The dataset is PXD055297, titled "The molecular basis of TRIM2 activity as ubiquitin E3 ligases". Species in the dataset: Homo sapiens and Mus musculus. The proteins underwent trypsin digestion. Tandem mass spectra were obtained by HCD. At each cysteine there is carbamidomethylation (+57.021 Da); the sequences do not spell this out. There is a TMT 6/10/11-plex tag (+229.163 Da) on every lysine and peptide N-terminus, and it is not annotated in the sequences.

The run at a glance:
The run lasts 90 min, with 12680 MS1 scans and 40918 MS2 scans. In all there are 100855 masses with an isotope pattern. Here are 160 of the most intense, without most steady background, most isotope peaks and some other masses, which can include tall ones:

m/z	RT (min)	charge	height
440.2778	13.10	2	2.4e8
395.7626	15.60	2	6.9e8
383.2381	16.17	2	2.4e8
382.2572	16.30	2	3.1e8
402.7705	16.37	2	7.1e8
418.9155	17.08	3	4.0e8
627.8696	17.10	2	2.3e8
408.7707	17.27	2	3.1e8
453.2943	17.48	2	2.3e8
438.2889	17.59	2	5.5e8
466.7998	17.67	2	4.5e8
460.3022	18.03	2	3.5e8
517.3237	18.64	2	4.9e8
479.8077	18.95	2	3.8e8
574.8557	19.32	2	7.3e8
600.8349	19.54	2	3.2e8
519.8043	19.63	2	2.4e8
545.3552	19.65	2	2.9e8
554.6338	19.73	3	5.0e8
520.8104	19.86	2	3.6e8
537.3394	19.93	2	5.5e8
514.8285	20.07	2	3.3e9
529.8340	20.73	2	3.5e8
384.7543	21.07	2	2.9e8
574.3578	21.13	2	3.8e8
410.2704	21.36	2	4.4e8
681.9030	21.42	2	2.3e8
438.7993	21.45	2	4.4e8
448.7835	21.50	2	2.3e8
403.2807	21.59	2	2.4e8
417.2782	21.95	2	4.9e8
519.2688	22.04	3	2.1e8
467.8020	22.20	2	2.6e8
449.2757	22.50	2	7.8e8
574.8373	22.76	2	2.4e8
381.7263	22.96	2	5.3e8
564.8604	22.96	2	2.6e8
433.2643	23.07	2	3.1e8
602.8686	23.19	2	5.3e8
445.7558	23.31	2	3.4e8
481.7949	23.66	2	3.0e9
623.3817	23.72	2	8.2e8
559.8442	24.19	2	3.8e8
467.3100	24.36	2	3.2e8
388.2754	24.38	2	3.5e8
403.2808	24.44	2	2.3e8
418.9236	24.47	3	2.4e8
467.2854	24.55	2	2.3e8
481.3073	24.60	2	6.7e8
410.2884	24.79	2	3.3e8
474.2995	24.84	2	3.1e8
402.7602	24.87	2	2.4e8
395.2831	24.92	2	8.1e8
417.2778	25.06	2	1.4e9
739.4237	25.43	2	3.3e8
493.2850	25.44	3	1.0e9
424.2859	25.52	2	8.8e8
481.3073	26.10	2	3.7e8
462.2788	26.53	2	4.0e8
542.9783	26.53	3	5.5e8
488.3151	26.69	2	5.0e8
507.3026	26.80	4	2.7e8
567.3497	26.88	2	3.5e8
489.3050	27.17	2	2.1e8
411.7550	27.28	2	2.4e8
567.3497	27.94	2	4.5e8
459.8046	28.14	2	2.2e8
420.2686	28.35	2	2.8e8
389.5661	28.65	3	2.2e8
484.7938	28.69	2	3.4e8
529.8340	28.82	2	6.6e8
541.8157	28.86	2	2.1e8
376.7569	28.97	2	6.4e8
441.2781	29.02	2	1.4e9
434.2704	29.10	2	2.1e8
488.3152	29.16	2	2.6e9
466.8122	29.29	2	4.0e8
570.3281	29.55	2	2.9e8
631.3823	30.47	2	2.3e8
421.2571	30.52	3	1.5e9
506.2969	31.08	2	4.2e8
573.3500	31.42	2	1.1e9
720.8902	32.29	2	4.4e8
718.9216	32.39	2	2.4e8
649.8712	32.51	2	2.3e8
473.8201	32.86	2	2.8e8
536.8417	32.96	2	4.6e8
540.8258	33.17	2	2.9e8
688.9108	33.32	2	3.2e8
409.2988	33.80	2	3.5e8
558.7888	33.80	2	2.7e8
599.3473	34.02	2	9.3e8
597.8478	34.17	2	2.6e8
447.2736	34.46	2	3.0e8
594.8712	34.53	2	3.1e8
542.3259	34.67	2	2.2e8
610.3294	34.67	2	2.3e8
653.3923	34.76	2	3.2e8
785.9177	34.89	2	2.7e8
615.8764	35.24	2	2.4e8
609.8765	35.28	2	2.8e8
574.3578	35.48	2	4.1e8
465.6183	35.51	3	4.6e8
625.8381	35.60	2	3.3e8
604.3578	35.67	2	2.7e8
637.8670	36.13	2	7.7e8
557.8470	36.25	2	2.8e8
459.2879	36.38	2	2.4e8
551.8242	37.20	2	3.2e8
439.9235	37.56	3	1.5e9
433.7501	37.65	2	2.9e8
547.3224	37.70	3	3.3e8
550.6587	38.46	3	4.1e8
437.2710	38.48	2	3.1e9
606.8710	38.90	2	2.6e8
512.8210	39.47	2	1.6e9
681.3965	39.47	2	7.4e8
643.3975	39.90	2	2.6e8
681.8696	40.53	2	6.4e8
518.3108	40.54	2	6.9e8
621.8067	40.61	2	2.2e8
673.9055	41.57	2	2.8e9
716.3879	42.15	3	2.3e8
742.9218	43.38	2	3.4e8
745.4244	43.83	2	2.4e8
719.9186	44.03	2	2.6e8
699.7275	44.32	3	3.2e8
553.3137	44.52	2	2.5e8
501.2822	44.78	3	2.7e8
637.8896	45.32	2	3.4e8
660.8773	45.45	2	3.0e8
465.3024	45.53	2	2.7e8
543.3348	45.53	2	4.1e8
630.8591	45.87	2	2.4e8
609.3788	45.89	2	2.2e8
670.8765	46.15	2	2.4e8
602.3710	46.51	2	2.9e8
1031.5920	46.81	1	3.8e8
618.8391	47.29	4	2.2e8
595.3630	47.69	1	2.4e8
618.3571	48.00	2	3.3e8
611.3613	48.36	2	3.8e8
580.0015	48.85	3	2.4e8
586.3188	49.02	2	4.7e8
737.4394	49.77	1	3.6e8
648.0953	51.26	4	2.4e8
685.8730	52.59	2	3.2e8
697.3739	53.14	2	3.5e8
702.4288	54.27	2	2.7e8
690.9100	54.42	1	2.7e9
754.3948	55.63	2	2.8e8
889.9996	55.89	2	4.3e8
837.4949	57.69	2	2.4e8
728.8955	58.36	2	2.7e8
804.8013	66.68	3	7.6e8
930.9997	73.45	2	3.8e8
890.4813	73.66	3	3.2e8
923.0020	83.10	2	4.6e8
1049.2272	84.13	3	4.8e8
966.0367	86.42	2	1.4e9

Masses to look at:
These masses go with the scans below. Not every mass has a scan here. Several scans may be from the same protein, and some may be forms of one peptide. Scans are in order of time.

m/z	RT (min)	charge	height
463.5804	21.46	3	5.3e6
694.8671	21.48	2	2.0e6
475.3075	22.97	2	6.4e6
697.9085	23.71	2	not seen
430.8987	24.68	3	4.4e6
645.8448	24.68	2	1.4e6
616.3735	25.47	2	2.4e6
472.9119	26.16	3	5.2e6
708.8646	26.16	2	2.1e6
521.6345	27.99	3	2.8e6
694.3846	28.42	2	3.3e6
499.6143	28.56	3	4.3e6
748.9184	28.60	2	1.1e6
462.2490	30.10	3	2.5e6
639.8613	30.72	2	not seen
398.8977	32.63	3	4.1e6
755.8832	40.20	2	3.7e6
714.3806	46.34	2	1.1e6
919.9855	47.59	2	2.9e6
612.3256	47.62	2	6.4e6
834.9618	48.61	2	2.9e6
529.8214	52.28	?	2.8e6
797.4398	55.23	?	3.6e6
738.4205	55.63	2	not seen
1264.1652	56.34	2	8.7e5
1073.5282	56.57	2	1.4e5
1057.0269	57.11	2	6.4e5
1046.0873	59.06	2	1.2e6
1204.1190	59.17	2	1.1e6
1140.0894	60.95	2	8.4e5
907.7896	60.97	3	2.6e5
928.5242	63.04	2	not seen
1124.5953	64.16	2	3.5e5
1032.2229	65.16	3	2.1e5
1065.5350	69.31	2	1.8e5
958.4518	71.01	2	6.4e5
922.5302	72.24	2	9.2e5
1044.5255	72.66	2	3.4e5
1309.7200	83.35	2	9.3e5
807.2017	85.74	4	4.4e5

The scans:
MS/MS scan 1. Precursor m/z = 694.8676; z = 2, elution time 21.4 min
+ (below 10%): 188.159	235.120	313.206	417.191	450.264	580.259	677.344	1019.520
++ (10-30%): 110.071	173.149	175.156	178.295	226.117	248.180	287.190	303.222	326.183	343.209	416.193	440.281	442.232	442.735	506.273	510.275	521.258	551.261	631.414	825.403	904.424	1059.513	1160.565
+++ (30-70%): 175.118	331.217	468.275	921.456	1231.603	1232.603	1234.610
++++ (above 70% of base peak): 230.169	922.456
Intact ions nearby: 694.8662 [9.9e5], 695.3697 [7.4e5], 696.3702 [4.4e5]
ID: THPQW[Trp->Kynurenin]YPAR, highly likely, 85%
From: Very-long-chain enoyl-CoA reductase (Tecr, Q9CY27)
Assignments: 175.118 is y1+, 343.209 is y3+, 506.273 is y4+, 921.456 is y7+, 331.217 is b1+, 468.275 is b2+, 442.232 is b5++, 326.183 is y3-NH3+, 904.424 is y7-NH3+, 450.264 is b2-H2O+, 303.222 is a1+, 440.281 is a2+, 416.193 is internal PQW[Trp->Kynurenin], 110.071 is Imm-H, 230.169 is whole tag

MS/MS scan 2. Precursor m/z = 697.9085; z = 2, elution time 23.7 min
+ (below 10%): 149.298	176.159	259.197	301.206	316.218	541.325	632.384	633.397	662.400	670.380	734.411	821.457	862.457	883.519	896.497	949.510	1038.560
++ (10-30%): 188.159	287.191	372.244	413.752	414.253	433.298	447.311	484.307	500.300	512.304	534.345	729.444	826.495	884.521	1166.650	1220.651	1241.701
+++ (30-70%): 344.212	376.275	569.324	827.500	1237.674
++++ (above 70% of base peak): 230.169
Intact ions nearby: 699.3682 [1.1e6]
ID: GGPAGPPGGAAK, almost certain, 99%
From: Cell cycle control protein 50A (Tmem30a, Q8VEK0)
Assignments: 376.275 is y1+, 447.311 is y2+, 729.444 is y6+, 826.495 is y7+, 413.752 is y7++, 883.519 is y8+, 287.191 is b1+, 344.212 is b2+, 512.304 is b4+, 569.324 is b5+, 259.197 is a1+, 316.218 is a2+, 484.307 is a4+, 541.325 is a5+, 230.169 is whole tag, 414.253 is y7++ 13C

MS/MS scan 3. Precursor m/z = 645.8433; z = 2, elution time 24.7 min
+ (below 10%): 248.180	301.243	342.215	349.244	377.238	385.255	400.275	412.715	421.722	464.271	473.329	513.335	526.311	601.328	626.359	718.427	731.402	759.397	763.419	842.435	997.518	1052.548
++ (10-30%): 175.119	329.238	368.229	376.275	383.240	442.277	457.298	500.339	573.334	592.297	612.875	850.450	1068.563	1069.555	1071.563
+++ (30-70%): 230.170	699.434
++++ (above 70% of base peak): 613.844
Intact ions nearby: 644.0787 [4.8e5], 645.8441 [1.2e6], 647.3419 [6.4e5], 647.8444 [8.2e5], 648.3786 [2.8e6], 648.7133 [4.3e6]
ID: FSHGTM[Oxidation]PLR, almost certain, 99%
From: Very-long-chain enoyl-CoA reductase (Tecr, Q9CY27)
Assignments: 175.119 is y1+, 385.255 is y3+, 377.238 is b1+, 464.271 is b2+, 601.328 is b3+, 759.397 is b5+, 368.229 is y3-NH3+, 626.359 is y6-CH4SO+, 763.419 is y7-CH4SO+, 850.450 is y8-CH4SO+, 842.435 is b6-CH4SO+, 349.244 is a1+, 573.334 is a3+, 731.402 is a5+, 613.844 is precursor-CH4SO++, 230.170 is whole tag

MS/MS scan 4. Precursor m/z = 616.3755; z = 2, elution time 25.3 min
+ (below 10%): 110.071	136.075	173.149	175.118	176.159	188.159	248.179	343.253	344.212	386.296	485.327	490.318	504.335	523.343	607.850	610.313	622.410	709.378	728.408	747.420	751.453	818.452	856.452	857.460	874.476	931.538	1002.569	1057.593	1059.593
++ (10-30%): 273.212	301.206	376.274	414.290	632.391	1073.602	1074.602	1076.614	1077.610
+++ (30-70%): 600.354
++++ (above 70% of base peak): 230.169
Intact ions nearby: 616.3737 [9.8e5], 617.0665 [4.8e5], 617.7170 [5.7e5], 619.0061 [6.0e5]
ID: ALADQQK, almost certain, 99%
From: E1A-binding protein p400 (Ep400, Q8CHI8)
Assignments: 376.274 is y1+, 504.335 is y2+, 632.391 is y3+, 747.420 is y4+, 818.452 is y5+, 931.538 is y6+, 301.206 is b1+, 414.290 is b2+, 485.327 is b3+, 600.354 is b4+, 728.408 is b5+, 273.212 is a1+, 386.296 is a2+, 230.169 is whole tag

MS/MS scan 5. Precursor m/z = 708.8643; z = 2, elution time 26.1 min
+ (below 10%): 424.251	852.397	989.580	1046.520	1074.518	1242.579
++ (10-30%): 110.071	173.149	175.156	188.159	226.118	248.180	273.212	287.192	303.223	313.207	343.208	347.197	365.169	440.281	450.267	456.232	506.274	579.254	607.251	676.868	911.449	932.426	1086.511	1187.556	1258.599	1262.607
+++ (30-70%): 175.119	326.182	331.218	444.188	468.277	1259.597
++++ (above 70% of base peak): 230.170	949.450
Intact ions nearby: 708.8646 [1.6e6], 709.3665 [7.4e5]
Relative to scan 1, the neutral mass is about 27.99 Da heavier. Shared peaks include scan 1's b1+, b2+, y1+, y3+ and y4+. Shifted by that mass, divided by the ion's charge: that scan's b5++ to 456.232, y7+ to 949.450.
ID: THPQW[Dioxidation]YPAR, highly likely, 90%
From: Very-long-chain enoyl-CoA reductase (Tecr, Q9CY27)
Assignments: 175.119 is y1+, 343.208 is y3+, 506.274 is y4+, 852.397 is y6+, 949.450 is y7+, 1086.511 is y8+, 331.218 is b1+, 468.277 is b2+, 347.197 is b4++, 911.449 is b5+, 456.232 is b5++, 1074.518 is b6+, 326.182 is y3-NH3+, 932.426 is y7-NH3+, 450.267 is b2-H2O+, 303.223 is a1+, 440.281 is a2+, 1046.520 is a6+, 226.118 is internal PQ, 444.188 is internal PQW[Dioxidation], 607.251 is internal PQW[Dioxidation]Y, 110.071 is Imm-H, 230.170 is whole tag

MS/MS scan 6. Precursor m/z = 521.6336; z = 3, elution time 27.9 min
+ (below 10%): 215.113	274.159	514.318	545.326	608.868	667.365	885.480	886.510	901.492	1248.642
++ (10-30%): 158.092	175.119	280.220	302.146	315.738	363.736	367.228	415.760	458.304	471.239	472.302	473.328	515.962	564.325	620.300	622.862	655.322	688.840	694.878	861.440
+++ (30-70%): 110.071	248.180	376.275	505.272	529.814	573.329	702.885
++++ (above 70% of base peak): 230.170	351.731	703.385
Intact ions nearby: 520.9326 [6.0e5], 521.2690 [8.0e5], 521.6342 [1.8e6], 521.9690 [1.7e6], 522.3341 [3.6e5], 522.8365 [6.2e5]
ID: KDQLDSVSGR, almost certain, 99%
From: DmX-like protein 2 (Dmxl2, Q8BPN8)
Assignments: 175.119 is y1+, 505.272 is y5+, 620.300 is y6+, 861.440 is y8+, 351.731 is b2++, 415.760 is b3++, 472.302 is b4++, 529.814 is b5++, 573.329 is b6++, 622.862 is b7++, 158.092 is y1-NH3+, 215.113 is y2-NH3+, 302.146 is y3-NH3+, 564.325 is b6-H2O++, 515.962 is precursor-NH3+++, 230.170 is whole tag

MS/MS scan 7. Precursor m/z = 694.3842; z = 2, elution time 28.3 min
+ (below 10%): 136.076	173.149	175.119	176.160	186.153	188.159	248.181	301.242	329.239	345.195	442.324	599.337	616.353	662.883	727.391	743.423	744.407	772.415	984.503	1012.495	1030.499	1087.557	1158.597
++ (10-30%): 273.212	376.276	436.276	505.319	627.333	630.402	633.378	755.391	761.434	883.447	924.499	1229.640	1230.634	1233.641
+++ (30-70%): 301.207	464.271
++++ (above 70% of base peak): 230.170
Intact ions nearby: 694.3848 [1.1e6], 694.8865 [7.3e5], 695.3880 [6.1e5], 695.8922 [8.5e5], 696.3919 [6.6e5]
ID: AYYQQEK, almost certain, 99%
From: DNA-directed RNA polymerase I subunit RPA1 (Polr1a, O35134)
Assignments: 376.276 is y1+, 505.319 is y2+, 633.378 is y3+, 761.434 is y4+, 924.499 is y5+, 1087.557 is y6+, 301.207 is b1+, 464.271 is b2+, 627.333 is b3+, 755.391 is b4+, 883.447 is b5+, 1012.495 is b6+, 616.353 is y3-NH3+, 743.423 is y4-H2O+, 744.407 is y4-NH3+, 273.212 is a1+, 436.276 is a2+, 599.337 is a3+, 984.503 is a6+, 136.076 is Imm-Y, 230.170 is whole tag

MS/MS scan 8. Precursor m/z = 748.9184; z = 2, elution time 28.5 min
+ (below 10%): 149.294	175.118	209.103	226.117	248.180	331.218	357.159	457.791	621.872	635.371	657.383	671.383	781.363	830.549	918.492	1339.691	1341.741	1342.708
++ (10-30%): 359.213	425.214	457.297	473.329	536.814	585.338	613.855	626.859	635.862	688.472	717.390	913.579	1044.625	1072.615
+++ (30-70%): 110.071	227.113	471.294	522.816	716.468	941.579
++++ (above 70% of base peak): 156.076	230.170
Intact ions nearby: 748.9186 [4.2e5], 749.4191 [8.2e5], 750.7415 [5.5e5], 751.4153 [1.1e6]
ID: EKPQMPTAH, almost certain, 99%
From: Ubiquitin-associated protein 2 (Ubap2, Q91VX2)
Assignments: 156.076 is y1+, 227.113 is y2+, 425.214 is y4+, 781.363 is y7+, 359.213 is b1+, 716.468 is b2+, 941.579 is b4+, 471.294 is b4++, 1072.615 is b5+, 536.814 is b5++, 585.338 is b6++, 635.862 is b7++, 671.383 is b8++, 209.103 is y2-H2O+, 626.859 is b7-H2O++, 331.218 is a1+, 688.472 is a2+, 913.579 is a4+, 1044.625 is a5+, 226.117 is internal PQ, 357.159 is internal PQM, 110.071 is Imm-H, 230.170 is whole tag

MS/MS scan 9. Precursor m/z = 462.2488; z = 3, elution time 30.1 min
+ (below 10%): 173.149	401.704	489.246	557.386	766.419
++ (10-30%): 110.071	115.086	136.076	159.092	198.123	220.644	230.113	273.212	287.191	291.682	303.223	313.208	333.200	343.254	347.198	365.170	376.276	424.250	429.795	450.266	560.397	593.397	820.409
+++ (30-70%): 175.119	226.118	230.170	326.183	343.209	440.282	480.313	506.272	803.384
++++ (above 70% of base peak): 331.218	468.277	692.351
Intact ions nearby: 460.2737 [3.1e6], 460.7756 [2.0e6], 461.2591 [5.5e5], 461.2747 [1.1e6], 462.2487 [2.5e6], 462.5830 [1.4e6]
Compared with scan 1, this peptide measures about 4.00 Da lighter. The peaks in common include that scan's b1+, b2+, y1+, y3+ and y4+.
ID: THPQWYPAR, almost certain, 99%
From: Very-long-chain enoyl-CoA reductase (Tecr, Q9CY27)
Assignments: 175.119 is y1+, 343.209 is y3+, 506.272 is y4+, 692.351 is y5+, 820.409 is y6+, 331.218 is b1+, 468.277 is b2+, 347.198 is b4++, 326.183 is y3-NH3+, 489.246 is y4-NH3+, 803.384 is y6-NH3+, 450.266 is b2-H2O+, 303.223 is a1+, 440.282 is a2+, 198.123 is internal PQ-CO, 226.118 is internal PQ, 110.071 is Imm-H, 136.076 is Imm-Y, 159.092 is Imm-W, 230.170 is whole tag

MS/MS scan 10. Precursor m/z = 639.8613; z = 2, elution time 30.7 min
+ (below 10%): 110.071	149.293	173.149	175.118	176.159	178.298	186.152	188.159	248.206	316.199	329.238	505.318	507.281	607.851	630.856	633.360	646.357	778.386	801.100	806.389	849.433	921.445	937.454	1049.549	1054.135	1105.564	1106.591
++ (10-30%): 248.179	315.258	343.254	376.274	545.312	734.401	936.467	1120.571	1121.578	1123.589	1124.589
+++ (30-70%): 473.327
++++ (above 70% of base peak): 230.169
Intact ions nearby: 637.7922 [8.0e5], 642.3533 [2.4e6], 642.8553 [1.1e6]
ID: ISDTCPK, almost certain, 99%
From: CD9 antigen (Cd9, P40240)
Assignments: 376.274 is y1+, 473.327 is y2+, 633.360 is y3+, 734.401 is y4+, 849.433 is y5+, 936.467 is y6+, 343.254 is b1+, 545.312 is b3+, 646.357 is b4+, 806.389 is b5+, 315.258 is a1+, 630.856 is precursor-H2O++, 230.169 is whole tag

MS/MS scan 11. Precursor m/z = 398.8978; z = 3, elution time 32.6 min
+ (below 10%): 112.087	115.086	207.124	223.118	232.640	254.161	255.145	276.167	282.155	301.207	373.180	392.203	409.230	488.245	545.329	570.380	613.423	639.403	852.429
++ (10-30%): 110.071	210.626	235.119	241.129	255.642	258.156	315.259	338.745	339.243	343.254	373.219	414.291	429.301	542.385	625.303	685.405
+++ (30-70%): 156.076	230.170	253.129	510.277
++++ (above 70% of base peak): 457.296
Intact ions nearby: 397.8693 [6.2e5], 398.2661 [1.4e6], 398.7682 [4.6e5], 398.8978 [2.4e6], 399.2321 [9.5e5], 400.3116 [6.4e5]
ID: LGGLDTRPH, almost certain, 99%
From: Vacuolar protein sorting-associated protein 52 homolog (Vps52, Q8C754)
Assignments: 156.076 is y1+, 253.129 is y2+, 409.230 is y3+, 510.277 is y4+, 255.642 is y4++, 625.303 is y5+, 852.429 is y8+, 343.254 is b1+, 457.296 is b3+, 570.380 is b4+, 685.405 is b5+, 235.119 is y2-H2O+, 392.203 is y3-NH3+, 315.259 is a1+, 429.301 is a3+, 542.385 is a4+, 254.161 is internal RP, 258.156 is internal TR, 373.180 is internal DTR, 110.071 is Imm-H, 112.087 is Imm-R-NH3, 230.170 is whole tag

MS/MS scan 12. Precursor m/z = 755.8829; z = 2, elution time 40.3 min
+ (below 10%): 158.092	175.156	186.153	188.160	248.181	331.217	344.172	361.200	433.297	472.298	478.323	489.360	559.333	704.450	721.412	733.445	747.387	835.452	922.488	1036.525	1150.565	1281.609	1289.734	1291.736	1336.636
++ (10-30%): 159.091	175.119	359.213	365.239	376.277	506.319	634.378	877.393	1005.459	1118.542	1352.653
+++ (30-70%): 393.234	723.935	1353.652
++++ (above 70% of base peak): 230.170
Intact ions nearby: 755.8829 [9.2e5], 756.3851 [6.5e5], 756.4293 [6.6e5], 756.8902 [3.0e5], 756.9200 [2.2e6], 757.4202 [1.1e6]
ID: YLQSNSNNWR, almost certain, 99%
From: E3 ubiquitin-protein ligase HUWE1 (Huwe1, Q7TMY8)
Assignments: 175.119 is y1+, 361.200 is y2+, 877.393 is y7+, 1005.459 is y8+, 1118.542 is y9+, 393.234 is b1+, 506.319 is b2+, 634.378 is b3+, 721.412 is b4+, 835.452 is b5+, 922.488 is b6+, 1036.525 is b7+, 1150.565 is b8+, 1336.636 is b9+, 158.092 is y1-NH3+, 344.172 is y2-NH3+, 365.239 is a1+, 478.323 is a2+, 159.091 is Imm-W, 230.170 is whole tag

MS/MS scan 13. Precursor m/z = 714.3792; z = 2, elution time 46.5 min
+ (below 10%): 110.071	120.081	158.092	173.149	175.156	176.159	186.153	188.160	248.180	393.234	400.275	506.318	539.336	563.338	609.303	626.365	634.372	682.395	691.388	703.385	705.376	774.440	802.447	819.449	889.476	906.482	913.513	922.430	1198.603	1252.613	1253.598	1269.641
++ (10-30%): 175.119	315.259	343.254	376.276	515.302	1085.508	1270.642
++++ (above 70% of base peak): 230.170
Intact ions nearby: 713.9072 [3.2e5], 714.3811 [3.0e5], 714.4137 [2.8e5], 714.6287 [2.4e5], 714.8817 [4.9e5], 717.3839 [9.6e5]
ID: IYGAGQSFAER, almost certain, 99%
From: DNA polymerase subunit gamma-1 (Polg, P54099)
Assignments: 175.119 is y1+, 609.303 is y5+, 922.430 is y9+, 1085.508 is y10+, 343.254 is b1+, 506.318 is b2+, 563.338 is b3+, 634.372 is b4+, 691.388 is b5+, 819.449 is b6+, 906.482 is b7+, 158.092 is y1-NH3+, 889.476 is b7-NH3+, 315.259 is a1+, 705.376 is precursor-H2O++, 120.081 is Imm-F, 230.170 is whole tag
Further peaks fit a co-eluting peptide: IGDTSVSYK (2+, m/z 714.41): 376.276 is y1+, 400.275 is b2+, 515.302 is b3+, 539.336 is y2+, 626.365 is y3+, 703.385 is b5+, 802.447 is b6+, 913.513 is y6+

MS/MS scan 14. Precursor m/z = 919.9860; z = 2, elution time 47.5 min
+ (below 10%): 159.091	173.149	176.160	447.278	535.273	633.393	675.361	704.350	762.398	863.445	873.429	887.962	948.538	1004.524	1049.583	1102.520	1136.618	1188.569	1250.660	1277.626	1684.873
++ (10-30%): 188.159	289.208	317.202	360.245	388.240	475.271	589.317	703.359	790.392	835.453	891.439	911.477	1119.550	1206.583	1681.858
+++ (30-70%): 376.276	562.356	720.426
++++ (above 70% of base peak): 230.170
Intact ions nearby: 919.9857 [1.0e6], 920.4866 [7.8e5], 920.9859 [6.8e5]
ID: SASNNSTIDSAWK, almost certain, 99%
From: E3 ubiquitin-protein ligase HUWE1 (Huwe1, Q7TMY8)
Assignments: 376.276 is y1+, 562.356 is y2+, 633.393 is y3+, 720.426 is y4+, 835.453 is y5+, 948.538 is y6+, 1049.583 is y7+, 1136.618 is y8+, 1250.660 is y9+, 317.202 is b1+, 388.240 is b2+, 475.271 is b3+, 589.317 is b4+, 703.359 is b5+, 790.392 is b6+, 891.439 is b7+, 1004.524 is b8+, 1119.550 is b9+, 1206.583 is b10+, 1277.626 is b11+, 873.429 is b7-H2O+, 1102.520 is b9-NH3+, 1188.569 is b10-H2O+, 289.208 is a1+, 360.245 is a2+, 447.278 is a3+, 675.361 is a5+, 762.398 is a6+, 863.445 is a7+, 911.477 is precursor-NH3++, 159.091 is Imm-W, 230.170 is whole tag

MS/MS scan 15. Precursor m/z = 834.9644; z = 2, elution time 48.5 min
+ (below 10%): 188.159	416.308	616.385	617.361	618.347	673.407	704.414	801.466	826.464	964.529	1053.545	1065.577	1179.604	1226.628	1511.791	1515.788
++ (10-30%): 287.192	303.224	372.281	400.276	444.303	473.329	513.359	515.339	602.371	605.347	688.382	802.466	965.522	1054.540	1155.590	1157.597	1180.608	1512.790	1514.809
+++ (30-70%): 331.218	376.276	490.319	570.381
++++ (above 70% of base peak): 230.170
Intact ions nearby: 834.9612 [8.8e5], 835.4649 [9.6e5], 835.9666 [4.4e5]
ID: TLATGYEVDGGK, almost certain, 99%
From: DmX-like protein 2 (Dmxl2, Q8BPN8)
Assignments: 376.276 is y1+, 490.319 is y3+, 605.347 is y4+, 704.414 is y5+, 1053.545 is y8+, 331.218 is b1+, 444.303 is b2+, 515.339 is b3+, 616.385 is b4+, 673.407 is b5+, 965.522 is b7+, 1179.604 is b9+, 303.224 is a1+, 416.308 is a2+, 230.170 is whole tag

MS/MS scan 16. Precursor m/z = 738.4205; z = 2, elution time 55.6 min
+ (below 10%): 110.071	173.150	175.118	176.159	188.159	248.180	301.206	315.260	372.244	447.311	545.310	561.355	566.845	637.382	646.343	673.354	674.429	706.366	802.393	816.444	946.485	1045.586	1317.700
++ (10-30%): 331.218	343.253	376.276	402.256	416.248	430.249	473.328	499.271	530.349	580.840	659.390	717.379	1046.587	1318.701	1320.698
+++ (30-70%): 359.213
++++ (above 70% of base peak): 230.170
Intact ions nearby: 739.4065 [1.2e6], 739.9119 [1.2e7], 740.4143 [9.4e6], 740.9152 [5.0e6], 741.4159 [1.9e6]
ID: WEQELNAK, highly likely, 90%
From: Histone-lysine N-methyltransferase SUV39H1 (Suv39h1, O54864)
Assignments: 376.276 is y1+, 447.311 is y2+, 561.355 is y3+, 416.248 is b1+, 673.354 is b3+, 802.393 is b4+, 230.170 is whole tag

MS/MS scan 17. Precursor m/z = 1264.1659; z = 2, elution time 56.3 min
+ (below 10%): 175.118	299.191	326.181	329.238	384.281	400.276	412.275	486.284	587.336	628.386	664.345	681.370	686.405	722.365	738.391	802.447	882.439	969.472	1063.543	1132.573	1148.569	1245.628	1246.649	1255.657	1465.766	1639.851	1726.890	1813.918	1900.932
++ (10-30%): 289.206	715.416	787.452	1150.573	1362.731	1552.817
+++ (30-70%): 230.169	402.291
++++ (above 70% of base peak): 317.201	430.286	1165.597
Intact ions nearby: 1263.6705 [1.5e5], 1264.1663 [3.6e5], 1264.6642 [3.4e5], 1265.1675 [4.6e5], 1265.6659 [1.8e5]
ID: SLPTSSSSSSLVPVSGSGPGPSPAR, almost certain, 99%
From: E1A-binding protein p400 (Ep400, Q8CHI8)
Assignments: 175.118 is y1+, 681.370 is y7+, 738.391 is y8+, 882.439 is y10+, 969.472 is y11+, 1165.597 is y13+, 317.201 is b1+, 430.286 is b2+, 628.386 is b4+, 715.416 is b5+, 802.447 is b6+, 1063.543 is b9+, 1150.573 is b10+, 1362.731 is b12+, 326.181 is y3-NH3+, 664.345 is y7-NH3+, 1148.569 is y13-NH3+, 1246.649 is y14-H2O+, 412.275 is b2-H2O+, 1132.573 is b10-H2O+, 289.206 is a1+, 402.291 is a2+, 1255.657 is precursor-NH3++, 230.169 is whole tag

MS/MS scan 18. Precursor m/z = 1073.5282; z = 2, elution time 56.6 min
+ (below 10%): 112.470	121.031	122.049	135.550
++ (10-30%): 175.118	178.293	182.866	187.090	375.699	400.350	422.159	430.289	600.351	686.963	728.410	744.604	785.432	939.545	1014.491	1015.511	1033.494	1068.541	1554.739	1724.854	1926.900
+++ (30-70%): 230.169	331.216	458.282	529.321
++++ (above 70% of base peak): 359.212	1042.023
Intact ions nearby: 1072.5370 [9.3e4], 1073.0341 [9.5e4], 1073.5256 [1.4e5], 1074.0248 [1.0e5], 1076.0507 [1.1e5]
ID: EVAAQGNDYSM[Oxidation]AFLTQR, almost certain, 99%
From: E1A-binding protein p400 (Ep400, Q8CHI8)
Assignments: 175.118 is y1+, 359.212 is b1+, 458.282 is b2+, 529.321 is b3+, 600.351 is b4+, 728.410 is b5+, 785.432 is b6+, 1014.491 is b8+, 1068.541 is y9-CH4SO+, 331.216 is a1+, 430.289 is a2+, 230.169 is whole tag

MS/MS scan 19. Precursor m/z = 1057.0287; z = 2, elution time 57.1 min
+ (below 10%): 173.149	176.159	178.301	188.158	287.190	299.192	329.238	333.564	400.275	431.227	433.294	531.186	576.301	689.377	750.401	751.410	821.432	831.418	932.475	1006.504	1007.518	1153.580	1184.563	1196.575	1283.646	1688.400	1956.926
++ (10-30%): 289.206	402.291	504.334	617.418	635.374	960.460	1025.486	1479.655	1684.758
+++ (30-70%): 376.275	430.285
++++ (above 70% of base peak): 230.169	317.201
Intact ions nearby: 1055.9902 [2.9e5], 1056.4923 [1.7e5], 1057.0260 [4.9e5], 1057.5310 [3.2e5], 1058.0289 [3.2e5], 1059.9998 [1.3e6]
ID: SLPSGCEFGQADMQK, almost certain, 99%
From: E3 ubiquitin-protein ligase HUWE1 (Huwe1, Q7TMY8)
Assignments: 376.275 is y1+, 504.334 is y2+, 635.374 is y3+, 750.401 is y4+, 821.432 is y5+, 1006.504 is y7+, 1153.580 is y8+, 317.201 is b1+, 430.285 is b2+, 831.418 is b6+, 960.460 is b7+, 932.475 is y6-NH3+, 289.206 is a1+, 402.291 is a2+, 531.186 is internal PSGCE, 230.169 is whole tag

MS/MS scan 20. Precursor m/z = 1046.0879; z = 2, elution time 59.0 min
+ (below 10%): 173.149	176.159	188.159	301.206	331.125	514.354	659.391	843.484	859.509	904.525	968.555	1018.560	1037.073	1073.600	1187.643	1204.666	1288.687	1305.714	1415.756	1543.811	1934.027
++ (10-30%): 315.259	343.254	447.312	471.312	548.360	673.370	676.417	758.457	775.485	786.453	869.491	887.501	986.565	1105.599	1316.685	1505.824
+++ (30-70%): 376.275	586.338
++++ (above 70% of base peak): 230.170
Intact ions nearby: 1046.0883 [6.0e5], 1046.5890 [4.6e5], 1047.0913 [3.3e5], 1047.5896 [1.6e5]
ID: IQDSLTVSNEVQTAK, almost certain, 99%
From: F-actin-capping protein subunit alpha-2 (Capza2, P47754)
Assignments: 376.275 is y1+, 447.312 is y2+, 548.360 is y3+, 676.417 is y4+, 775.485 is y5+, 904.525 is y6+, 1018.560 is y7+, 1105.599 is y8+, 1204.666 is y9+, 1305.714 is y10+, 1505.824 is y12+, 343.254 is b1+, 471.312 is b2+, 586.338 is b3+, 673.370 is b4+, 786.453 is b5+, 887.501 is b6+, 986.565 is b7+, 1073.600 is b8+, 1187.643 is b9+, 1316.685 is b10+, 1415.756 is b11+, 1543.811 is b12+, 659.391 is y4-NH3+, 758.457 is y5-NH3+, 1288.687 is y10-NH3+, 869.491 is b6-H2O+, 968.555 is b7-H2O+, 315.259 is a1+, 859.509 is a6+, 1037.073 is precursor-H2O++, 331.125 is internal QDS, 230.170 is whole tag

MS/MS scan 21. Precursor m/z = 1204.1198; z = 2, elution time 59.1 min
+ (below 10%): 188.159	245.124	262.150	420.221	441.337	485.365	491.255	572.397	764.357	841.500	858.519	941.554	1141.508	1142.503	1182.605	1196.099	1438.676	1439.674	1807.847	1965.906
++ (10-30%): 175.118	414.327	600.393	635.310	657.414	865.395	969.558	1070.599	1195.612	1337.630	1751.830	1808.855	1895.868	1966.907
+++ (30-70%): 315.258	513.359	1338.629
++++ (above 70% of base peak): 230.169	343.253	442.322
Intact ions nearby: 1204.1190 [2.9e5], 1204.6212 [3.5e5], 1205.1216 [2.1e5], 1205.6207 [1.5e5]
ID: LVASGPSQTPVFETEGSAGTSR, almost certain, 99%
From: CST complex subunit CTC1 (Ctc1, Q5SUQ9)
Assignments: 175.118 is y1+, 262.150 is y2+, 420.221 is y4+, 491.255 is y5+, 635.310 is y7+, 764.357 is y8+, 865.395 is y9+, 1141.508 is y11+, 1337.630 is y13+, 1438.676 is y14+, 1807.847 is y18+, 1965.906 is y20+, 343.253 is b1+, 442.322 is b2+, 513.359 is b3+, 600.393 is b4+, 657.414 is b5+, 841.500 is b7+, 969.558 is b8+, 1070.599 is b9+, 245.124 is y2-NH3+, 315.258 is a1+, 414.327 is a2+, 485.365 is a3+, 572.397 is a4+, 941.554 is a8+, 1195.612 is precursor-NH3++, 230.169 is whole tag, 1142.503 is y11+ 13C, 1439.674 is y14+ 13C

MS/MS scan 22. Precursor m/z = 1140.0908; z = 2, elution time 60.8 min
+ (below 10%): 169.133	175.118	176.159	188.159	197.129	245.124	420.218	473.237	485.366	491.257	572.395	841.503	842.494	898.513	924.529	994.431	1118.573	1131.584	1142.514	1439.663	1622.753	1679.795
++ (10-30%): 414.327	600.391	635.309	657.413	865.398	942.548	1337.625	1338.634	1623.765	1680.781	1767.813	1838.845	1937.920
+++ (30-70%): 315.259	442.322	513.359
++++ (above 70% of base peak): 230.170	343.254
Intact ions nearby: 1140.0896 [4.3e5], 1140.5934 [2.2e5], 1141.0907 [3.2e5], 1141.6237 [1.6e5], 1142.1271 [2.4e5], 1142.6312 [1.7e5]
ID: LVASGPSTPVFETEGSAGTSR, almost certain, 99%
From: a variant or close relative of CST complex subunit CTC1 (Ctc1, Q5SUQ9)
Assignments: 175.118 is y1+, 420.218 is y4+, 491.257 is y5+, 635.309 is y7+, 865.398 is y9+, 994.431 is y10+, 1337.625 is y13+, 1622.753 is y16+, 1679.795 is y17+, 343.254 is b1+, 442.322 is b2+, 513.359 is b3+, 600.391 is b4+, 657.413 is b5+, 841.503 is b7+, 942.548 is b8+, 245.124 is y2-NH3+, 924.529 is b8-H2O+, 315.259 is a1+, 414.327 is a2+, 485.366 is a3+, 572.395 is a4+, 1131.584 is precursor-NH3++, 169.133 is internal PV-CO, 197.129 is internal PV, 473.237 is internal PVFE, 230.170 is whole tag, 1623.765 is y16+ 13C

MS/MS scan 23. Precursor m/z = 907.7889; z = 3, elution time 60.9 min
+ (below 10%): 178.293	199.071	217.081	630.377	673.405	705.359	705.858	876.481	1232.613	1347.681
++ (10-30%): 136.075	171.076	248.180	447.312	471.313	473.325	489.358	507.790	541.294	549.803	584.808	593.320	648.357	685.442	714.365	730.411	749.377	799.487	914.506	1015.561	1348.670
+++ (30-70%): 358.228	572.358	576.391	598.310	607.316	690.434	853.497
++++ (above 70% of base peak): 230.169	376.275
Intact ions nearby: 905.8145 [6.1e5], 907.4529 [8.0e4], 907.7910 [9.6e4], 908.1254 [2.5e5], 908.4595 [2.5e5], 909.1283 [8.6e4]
ID: unassigned

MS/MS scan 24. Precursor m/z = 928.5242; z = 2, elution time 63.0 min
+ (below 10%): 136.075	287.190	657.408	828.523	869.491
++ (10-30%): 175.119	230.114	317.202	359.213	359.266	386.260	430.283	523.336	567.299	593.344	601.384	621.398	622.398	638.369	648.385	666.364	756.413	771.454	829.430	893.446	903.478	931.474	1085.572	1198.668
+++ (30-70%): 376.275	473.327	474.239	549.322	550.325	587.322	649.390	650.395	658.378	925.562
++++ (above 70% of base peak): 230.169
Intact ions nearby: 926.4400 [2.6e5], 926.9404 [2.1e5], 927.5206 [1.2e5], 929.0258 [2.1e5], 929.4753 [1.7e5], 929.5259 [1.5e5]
ID: EDLALCPGLGPQK, almost certain, 98%
From: DNA excision repair protein ERCC-1 (Ercc1, P07903)
Assignments: 376.275 is y1+, 601.384 is y3+, 828.523 is y6+, 925.562 is y7+, 1198.668 is y9+, 359.213 is b1+, 474.239 is b2+, 587.322 is b3+, 771.454 is b5+, 931.474 is b6+, 903.478 is a6+, 230.169 is whole tag

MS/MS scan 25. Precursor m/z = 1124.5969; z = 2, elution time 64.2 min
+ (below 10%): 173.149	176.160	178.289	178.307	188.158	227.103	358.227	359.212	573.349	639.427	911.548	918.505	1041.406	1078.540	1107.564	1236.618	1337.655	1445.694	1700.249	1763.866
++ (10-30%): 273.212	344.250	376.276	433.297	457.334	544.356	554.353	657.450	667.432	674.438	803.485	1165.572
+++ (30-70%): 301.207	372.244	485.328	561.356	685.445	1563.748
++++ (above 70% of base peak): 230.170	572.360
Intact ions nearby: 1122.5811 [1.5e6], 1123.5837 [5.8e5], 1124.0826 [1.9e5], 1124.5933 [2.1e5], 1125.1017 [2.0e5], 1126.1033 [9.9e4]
ID: AALSLPETASCDEIQGK, almost certain, 99%
From: DNA-directed RNA polymerase I subunit RPA1 (Polr1a, O35134)
Assignments: 376.276 is y1+, 433.297 is y2+, 561.356 is y3+, 674.438 is y4+, 803.485 is y5+, 918.505 is y6+, 1078.540 is y7+, 1165.572 is y8+, 1236.618 is y9+, 1337.655 is y10+, 1563.748 is y12+, 1763.866 is y14+, 301.207 is b1+, 372.244 is b2+, 485.328 is b3+, 572.360 is b4+, 685.445 is b5+, 911.548 is b7+, 554.353 is b4-H2O+, 667.432 is b5-H2O+, 273.212 is a1+, 344.250 is a2+, 457.334 is a3+, 657.450 is a5+, 227.103 is internal PE, 230.170 is whole tag

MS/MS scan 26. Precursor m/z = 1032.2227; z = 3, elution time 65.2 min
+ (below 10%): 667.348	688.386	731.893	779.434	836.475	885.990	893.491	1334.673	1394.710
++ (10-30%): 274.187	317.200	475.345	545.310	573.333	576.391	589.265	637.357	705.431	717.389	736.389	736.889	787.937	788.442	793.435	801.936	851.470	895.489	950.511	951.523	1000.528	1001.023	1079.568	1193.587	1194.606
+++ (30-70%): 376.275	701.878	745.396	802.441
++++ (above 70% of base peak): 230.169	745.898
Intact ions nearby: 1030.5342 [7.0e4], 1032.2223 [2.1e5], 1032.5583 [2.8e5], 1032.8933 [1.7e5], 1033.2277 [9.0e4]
ID: SLDKENQESLVSLNEGGMETVK, almost certain, 99%
From: Nestin (Nes, Q6P5H2)
Assignments: 376.275 is y1+, 475.345 is y2+, 576.391 is y3+, 705.431 is y4+, 836.475 is y5+, 893.491 is y6+, 950.511 is y7+, 1079.568 is y8+, 1193.587 is y9+, 317.200 is b1+, 545.310 is b3+, 573.333 is b6++, 637.357 is b7++, 701.878 is b8++, 745.396 is b9++, 801.936 is b10++, 851.470 is b11++, 951.523 is b13++, 736.389 is b9-H2O++, 736.889 is b9-NH3++, 885.990 is b12-H2O++, 230.169 is whole tag, 745.898 is b9++ 13C, 802.441 is b10++ 13C

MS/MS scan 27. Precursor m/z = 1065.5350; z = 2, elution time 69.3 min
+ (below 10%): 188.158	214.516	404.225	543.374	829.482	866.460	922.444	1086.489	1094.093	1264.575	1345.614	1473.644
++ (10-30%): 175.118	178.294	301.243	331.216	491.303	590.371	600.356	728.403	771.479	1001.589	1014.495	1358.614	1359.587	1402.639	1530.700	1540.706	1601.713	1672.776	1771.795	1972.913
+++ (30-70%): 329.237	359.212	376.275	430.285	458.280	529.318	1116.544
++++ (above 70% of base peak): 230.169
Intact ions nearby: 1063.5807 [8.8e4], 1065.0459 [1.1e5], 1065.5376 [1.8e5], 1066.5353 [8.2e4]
Against scan 18, the neutral mass is about 15.99 Da lighter. Recurring here: that scan's b1+, b2+, b3+, b4+, b5+, b8+ and y1+.
ID: EVAAQGNDYSMAFLTQR, highly likely, 90%
From: E1A-binding protein p400 (Ep400, Q8CHI8)
Assignments: 175.118 is y1+, 404.225 is y3+, 866.460 is y7+, 1116.544 is y9+, 1345.614 is y11+, 1402.639 is y12+, 1530.700 is y13+, 1601.713 is y14+, 1672.776 is y15+, 359.212 is b1+, 458.280 is b2+, 529.318 is b3+, 600.356 is b4+, 728.403 is b5+, 1014.495 is b8+, 331.216 is a1+, 430.285 is a2+, 230.169 is whole tag
Further peaks fit a co-eluting peptide: VTLLDGSEYGCDVDK (2+, m/z 1065.05): 376.275 is y1+, 491.303 is y2+, 590.371 is y3+, 771.479 is b5+, 922.444 is y6+, 1358.614 is y10+

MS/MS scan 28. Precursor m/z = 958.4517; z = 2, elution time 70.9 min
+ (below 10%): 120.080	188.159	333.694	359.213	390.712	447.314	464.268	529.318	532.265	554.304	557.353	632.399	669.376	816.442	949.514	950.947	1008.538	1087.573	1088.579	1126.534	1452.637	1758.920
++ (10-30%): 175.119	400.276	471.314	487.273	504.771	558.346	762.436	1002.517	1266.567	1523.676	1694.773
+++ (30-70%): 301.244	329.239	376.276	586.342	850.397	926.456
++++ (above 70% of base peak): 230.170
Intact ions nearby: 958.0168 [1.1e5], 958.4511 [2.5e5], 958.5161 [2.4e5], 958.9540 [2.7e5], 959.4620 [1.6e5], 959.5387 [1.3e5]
ID: VAADMFSDGNFNWGR, about even, 60% or VAADM[Oxidation]FADGNFNWGR, less likely, 30%
Assignments, taking the likeliest candidate: 175.119 is y1+, 532.265 is y4+, 850.397 is y7+, 329.239 is b1+, 400.276 is b2+, 471.314 is b3+, 586.342 is b4+, 301.244 is a1+, 558.346 is a4+, 120.080 is Imm-F, 230.170 is whole tag

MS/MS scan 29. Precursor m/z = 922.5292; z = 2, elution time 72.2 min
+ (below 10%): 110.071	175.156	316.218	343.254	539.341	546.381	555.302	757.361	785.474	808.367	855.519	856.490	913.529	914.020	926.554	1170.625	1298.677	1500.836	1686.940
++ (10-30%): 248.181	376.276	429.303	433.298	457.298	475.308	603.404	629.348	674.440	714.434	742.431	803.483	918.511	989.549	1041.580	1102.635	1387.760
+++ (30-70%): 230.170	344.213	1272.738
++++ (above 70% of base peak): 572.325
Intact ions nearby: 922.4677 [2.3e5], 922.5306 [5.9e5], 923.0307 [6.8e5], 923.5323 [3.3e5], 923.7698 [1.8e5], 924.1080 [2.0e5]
ID: NLN[Deamidated]GILADEAGLGK, almost certain, 99%
From: E1A-binding protein p400 (Ep400, Q8CHI8)
Assignments: 376.276 is y1+, 433.298 is y2+, 546.381 is y3+, 603.404 is y4+, 674.440 is y5+, 803.483 is y6+, 918.511 is y7+, 989.549 is y8+, 1102.635 is y9+, 1272.738 is y11+, 1387.760 is y12+, 344.213 is b1+, 457.298 is b2+, 572.325 is b3+, 629.348 is b4+, 742.431 is b5+, 855.519 is b6+, 926.554 is b7+, 1041.580 is b8+, 1170.625 is b9+, 1298.677 is b11+, 785.474 is y6-H2O+, 555.302 is b3-NH3+, 316.218 is a1+, 429.303 is a2+, 714.434 is a5+, 913.529 is precursor-H2O++, 914.020 is precursor-NH3++, 230.170 is whole tag

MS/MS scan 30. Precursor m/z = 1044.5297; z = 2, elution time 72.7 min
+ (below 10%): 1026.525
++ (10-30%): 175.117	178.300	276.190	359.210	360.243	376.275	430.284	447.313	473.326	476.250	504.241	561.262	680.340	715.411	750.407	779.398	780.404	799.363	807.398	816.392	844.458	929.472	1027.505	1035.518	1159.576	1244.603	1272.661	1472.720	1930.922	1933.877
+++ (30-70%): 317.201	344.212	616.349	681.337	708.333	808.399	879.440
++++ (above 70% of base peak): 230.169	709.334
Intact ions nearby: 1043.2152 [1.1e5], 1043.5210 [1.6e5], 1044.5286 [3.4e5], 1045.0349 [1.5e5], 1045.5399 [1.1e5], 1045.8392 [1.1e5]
ID: SLGEVEWELPGSGSQQR, almost certain, 99%
From: Nestin (Nes, Q6P5H2)
Assignments: 175.117 is y1+, 816.392 is y8+, 929.472 is y9+, 1244.603 is y11+, 1472.720 is y13+, 317.201 is b1+, 430.284 is b2+, 616.349 is b4+, 715.411 is b5+, 844.458 is b6+, 1159.576 is b8+, 1272.661 is b9+, 799.363 is y8-NH3+, 1035.518 is precursor-H2O++, 230.169 is whole tag

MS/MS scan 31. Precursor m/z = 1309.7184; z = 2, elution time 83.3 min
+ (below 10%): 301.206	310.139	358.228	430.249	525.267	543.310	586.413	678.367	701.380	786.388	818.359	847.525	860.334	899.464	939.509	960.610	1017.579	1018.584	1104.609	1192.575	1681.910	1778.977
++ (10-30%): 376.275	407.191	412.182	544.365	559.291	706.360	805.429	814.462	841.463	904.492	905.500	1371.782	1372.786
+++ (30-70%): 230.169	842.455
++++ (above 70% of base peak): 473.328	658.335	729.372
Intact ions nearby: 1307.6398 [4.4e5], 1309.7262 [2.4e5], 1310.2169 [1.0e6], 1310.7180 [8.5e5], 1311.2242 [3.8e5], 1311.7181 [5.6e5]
ID: AEEFVVLSQEPSVSETIAPK, almost certain, 99%
From: E1A-binding protein p400 (Ep400, Q8CHI8)
Assignments: 376.275 is y1+, 473.328 is y2+, 544.365 is y3+, 301.206 is b1+, 430.249 is b2+, 559.291 is b3+, 706.360 is b4+, 805.429 is b5+, 904.492 is b6+, 1017.579 is b7+, 1104.609 is b8+, 678.367 is a4+, 230.169 is whole tag, 905.500 is b6+ 13C, 1018.584 is b7+ 13C
Further peaks fit a co-eluting peptide: QGQDAIPPPDPGEQIFNLPK (2+, m/z 1310.21): 543.310 is b3+, 586.413 is y3+, 658.335 is b4+, 729.372 is b5+, 842.455 is b6+, 847.525 is y5+, 939.509 is b7+, 960.610 is y6+, 1371.782 is y10+

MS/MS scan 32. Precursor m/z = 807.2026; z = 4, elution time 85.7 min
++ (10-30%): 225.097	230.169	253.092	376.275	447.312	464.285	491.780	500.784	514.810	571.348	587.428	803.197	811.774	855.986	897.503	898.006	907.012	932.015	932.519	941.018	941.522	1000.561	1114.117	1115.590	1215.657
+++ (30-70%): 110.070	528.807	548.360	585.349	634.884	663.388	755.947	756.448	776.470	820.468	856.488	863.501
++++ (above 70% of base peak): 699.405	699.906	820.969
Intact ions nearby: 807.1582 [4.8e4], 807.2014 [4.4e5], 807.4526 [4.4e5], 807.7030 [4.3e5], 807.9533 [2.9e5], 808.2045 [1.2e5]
ID: KPNEELVELEATSIVDHSLDTAK, almost certain, 99%
From: Protoheme IX farnesyltransferase, mitochondrial (Cox10, Q8CFY5)
Assignments: 376.275 is y1+, 447.312 is y2+, 548.360 is y3+, 663.388 is y4+, 776.470 is y5+, 863.501 is y6+, 1000.561 is y7+, 500.784 is y7++, 1115.590 is y8+, 587.428 is b1+, 464.285 is b4++, 528.807 is b5++, 585.349 is b6++, 634.884 is b7++, 699.405 is b8++, 755.947 is b9++, 820.468 is b10++, 855.986 is b11++, 491.780 is y7-H2O++, 897.503 is b12-H2O++, 941.018 is b13-H2O++, 225.097 is internal HS, 253.092 is internal DH, 110.070 is Imm-H, 230.169 is whole tag, 699.906 is b8++ 13C, 756.448 is b9++ 13C, 820.969 is b10++ 13C, 856.488 is b11++ 13C, 898.006 is b12-H2O++ 13C, 941.522 is b13-H2O++ 13C

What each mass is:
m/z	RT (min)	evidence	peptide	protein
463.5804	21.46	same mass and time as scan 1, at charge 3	THPQW[Trp->Kynurenin]YPAR	Tecr
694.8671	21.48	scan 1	THPQW[Trp->Kynurenin]YPAR	Tecr
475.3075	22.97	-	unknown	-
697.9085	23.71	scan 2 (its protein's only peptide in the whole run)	GGPAGPPGGAAK	Tmem30a (rests on one peptide)
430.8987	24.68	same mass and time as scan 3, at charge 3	FSHGTM[Oxidation]PLR	Tecr
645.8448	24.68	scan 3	FSHGTM[Oxidation]PLR	Tecr
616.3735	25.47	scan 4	ALADQQK	Ep400
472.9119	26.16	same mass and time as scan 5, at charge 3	THPQW[Dioxidation]YPAR	Tecr
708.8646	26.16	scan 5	THPQW[Dioxidation]YPAR	Tecr
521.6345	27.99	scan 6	KDQLDSVSGR	Dmxl2
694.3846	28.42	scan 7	AYYQQEK	Polr1a
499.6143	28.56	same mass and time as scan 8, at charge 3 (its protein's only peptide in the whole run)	EKPQMPTAH	Ubap2 (rests on one peptide)
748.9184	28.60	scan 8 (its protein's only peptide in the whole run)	EKPQMPTAH	Ubap2 (rests on one peptide)
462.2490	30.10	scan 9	THPQWYPAR	Tecr
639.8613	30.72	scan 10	ISDTCPK	Cd9
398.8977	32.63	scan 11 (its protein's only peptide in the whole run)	LGGLDTRPH	Vps52 (rests on one peptide)
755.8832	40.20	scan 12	YLQSNSNNWR	Huwe1
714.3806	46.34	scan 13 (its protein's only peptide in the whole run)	IYGAGQSFAER	Polg (rests on one peptide)
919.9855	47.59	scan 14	SASNNSTIDSAWK	Huwe1
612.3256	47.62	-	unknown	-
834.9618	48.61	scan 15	TLATGYEVDGGK	Dmxl2
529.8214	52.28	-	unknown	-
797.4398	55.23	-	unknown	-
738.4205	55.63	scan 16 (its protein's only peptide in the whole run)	WEQELNAK	Suv39h1 (rests on one peptide)
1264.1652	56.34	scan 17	SLPTSSSSSSLVPVSGSGPGPSPAR	Ep400
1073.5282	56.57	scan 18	EVAAQGNDYSM[Oxidation]AFLTQR	Ep400
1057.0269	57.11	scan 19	SLPSGCEFGQADMQK	Huwe1
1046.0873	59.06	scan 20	IQDSLTVSNEVQTAK	Capza2
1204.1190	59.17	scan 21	LVASGPSQTPVFETEGSAGTSR	Ctc1
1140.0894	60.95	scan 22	LVASGPSTPVFETEGSAGTSR	a variant or close relative of Ctc1
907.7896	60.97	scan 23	unknown	-
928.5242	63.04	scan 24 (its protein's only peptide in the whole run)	EDLALCPGLGPQK	Ercc1 (rests on one peptide)
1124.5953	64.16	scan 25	AALSLPETASCDEIQGK	Polr1a
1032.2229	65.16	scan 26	SLDKENQESLVSLNEGGMETVK	Nes
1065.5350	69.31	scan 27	EVAAQGNDYSMAFLTQR	Ep400
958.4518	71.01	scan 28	VAADMFSDGNFNWGR (uncertain)	-
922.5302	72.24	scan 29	NLN[Deamidated]GILADEAGLGK	Ep400
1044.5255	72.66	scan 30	SLGEVEWELPGSGSQQR	Nes
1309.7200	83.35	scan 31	AEEFVVLSQEPSVSETIAPK	Ep400
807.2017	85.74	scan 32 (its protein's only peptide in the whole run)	KPNEELVELEATSIVDHSLDTAK	Cox10 (rests on one peptide)

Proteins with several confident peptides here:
- Scans 1, 3, 5 and 9: 2 peptides of Very-long-chain enoyl-CoA reductase (Tecr, Q9CY27). These scans cover residues 39-47 and 151-159 of its 308 residues.
- Scans 4, 17, 18, 27, 29 and 31: 5 peptides of E1A-binding protein p400 (Ep400, Q8CHI8). These scans cover residues 695-719, 1108-1121, 1958-1974, 1995-2014 and 2444-2450 of its 3072 residues.
- Scans 6 and 15: 2 peptides of DmX-like protein 2 (Dmxl2, Q8BPN8). These scans cover residues 1920-1929 and 2052-2063 of its 3032 residues.
- Scans 7 and 25: 2 peptides of DNA-directed RNA polymerase I subunit RPA1 (Polr1a, O35134). These scans cover residues 836-852 and 1332-1338 of its 1717 residues.
- Scans 12, 14 and 19: 3 peptides of E3 ubiquitin-protein ligase HUWE1 (Huwe1, Q7TMY8). These scans cover residues 959-973, 1609-1618 and 1631-1643 of its 4377 residues.
- Scans 21 and 22: 2 peptides of CST complex subunit CTC1 (Ctc1, Q5SUQ9) or of its close relatives.
- Scans 26 and 30: 2 peptides of Nestin (Nes, Q6P5H2). These scans cover residues 1084-1105 and 1216-1232 of its 1864 residues.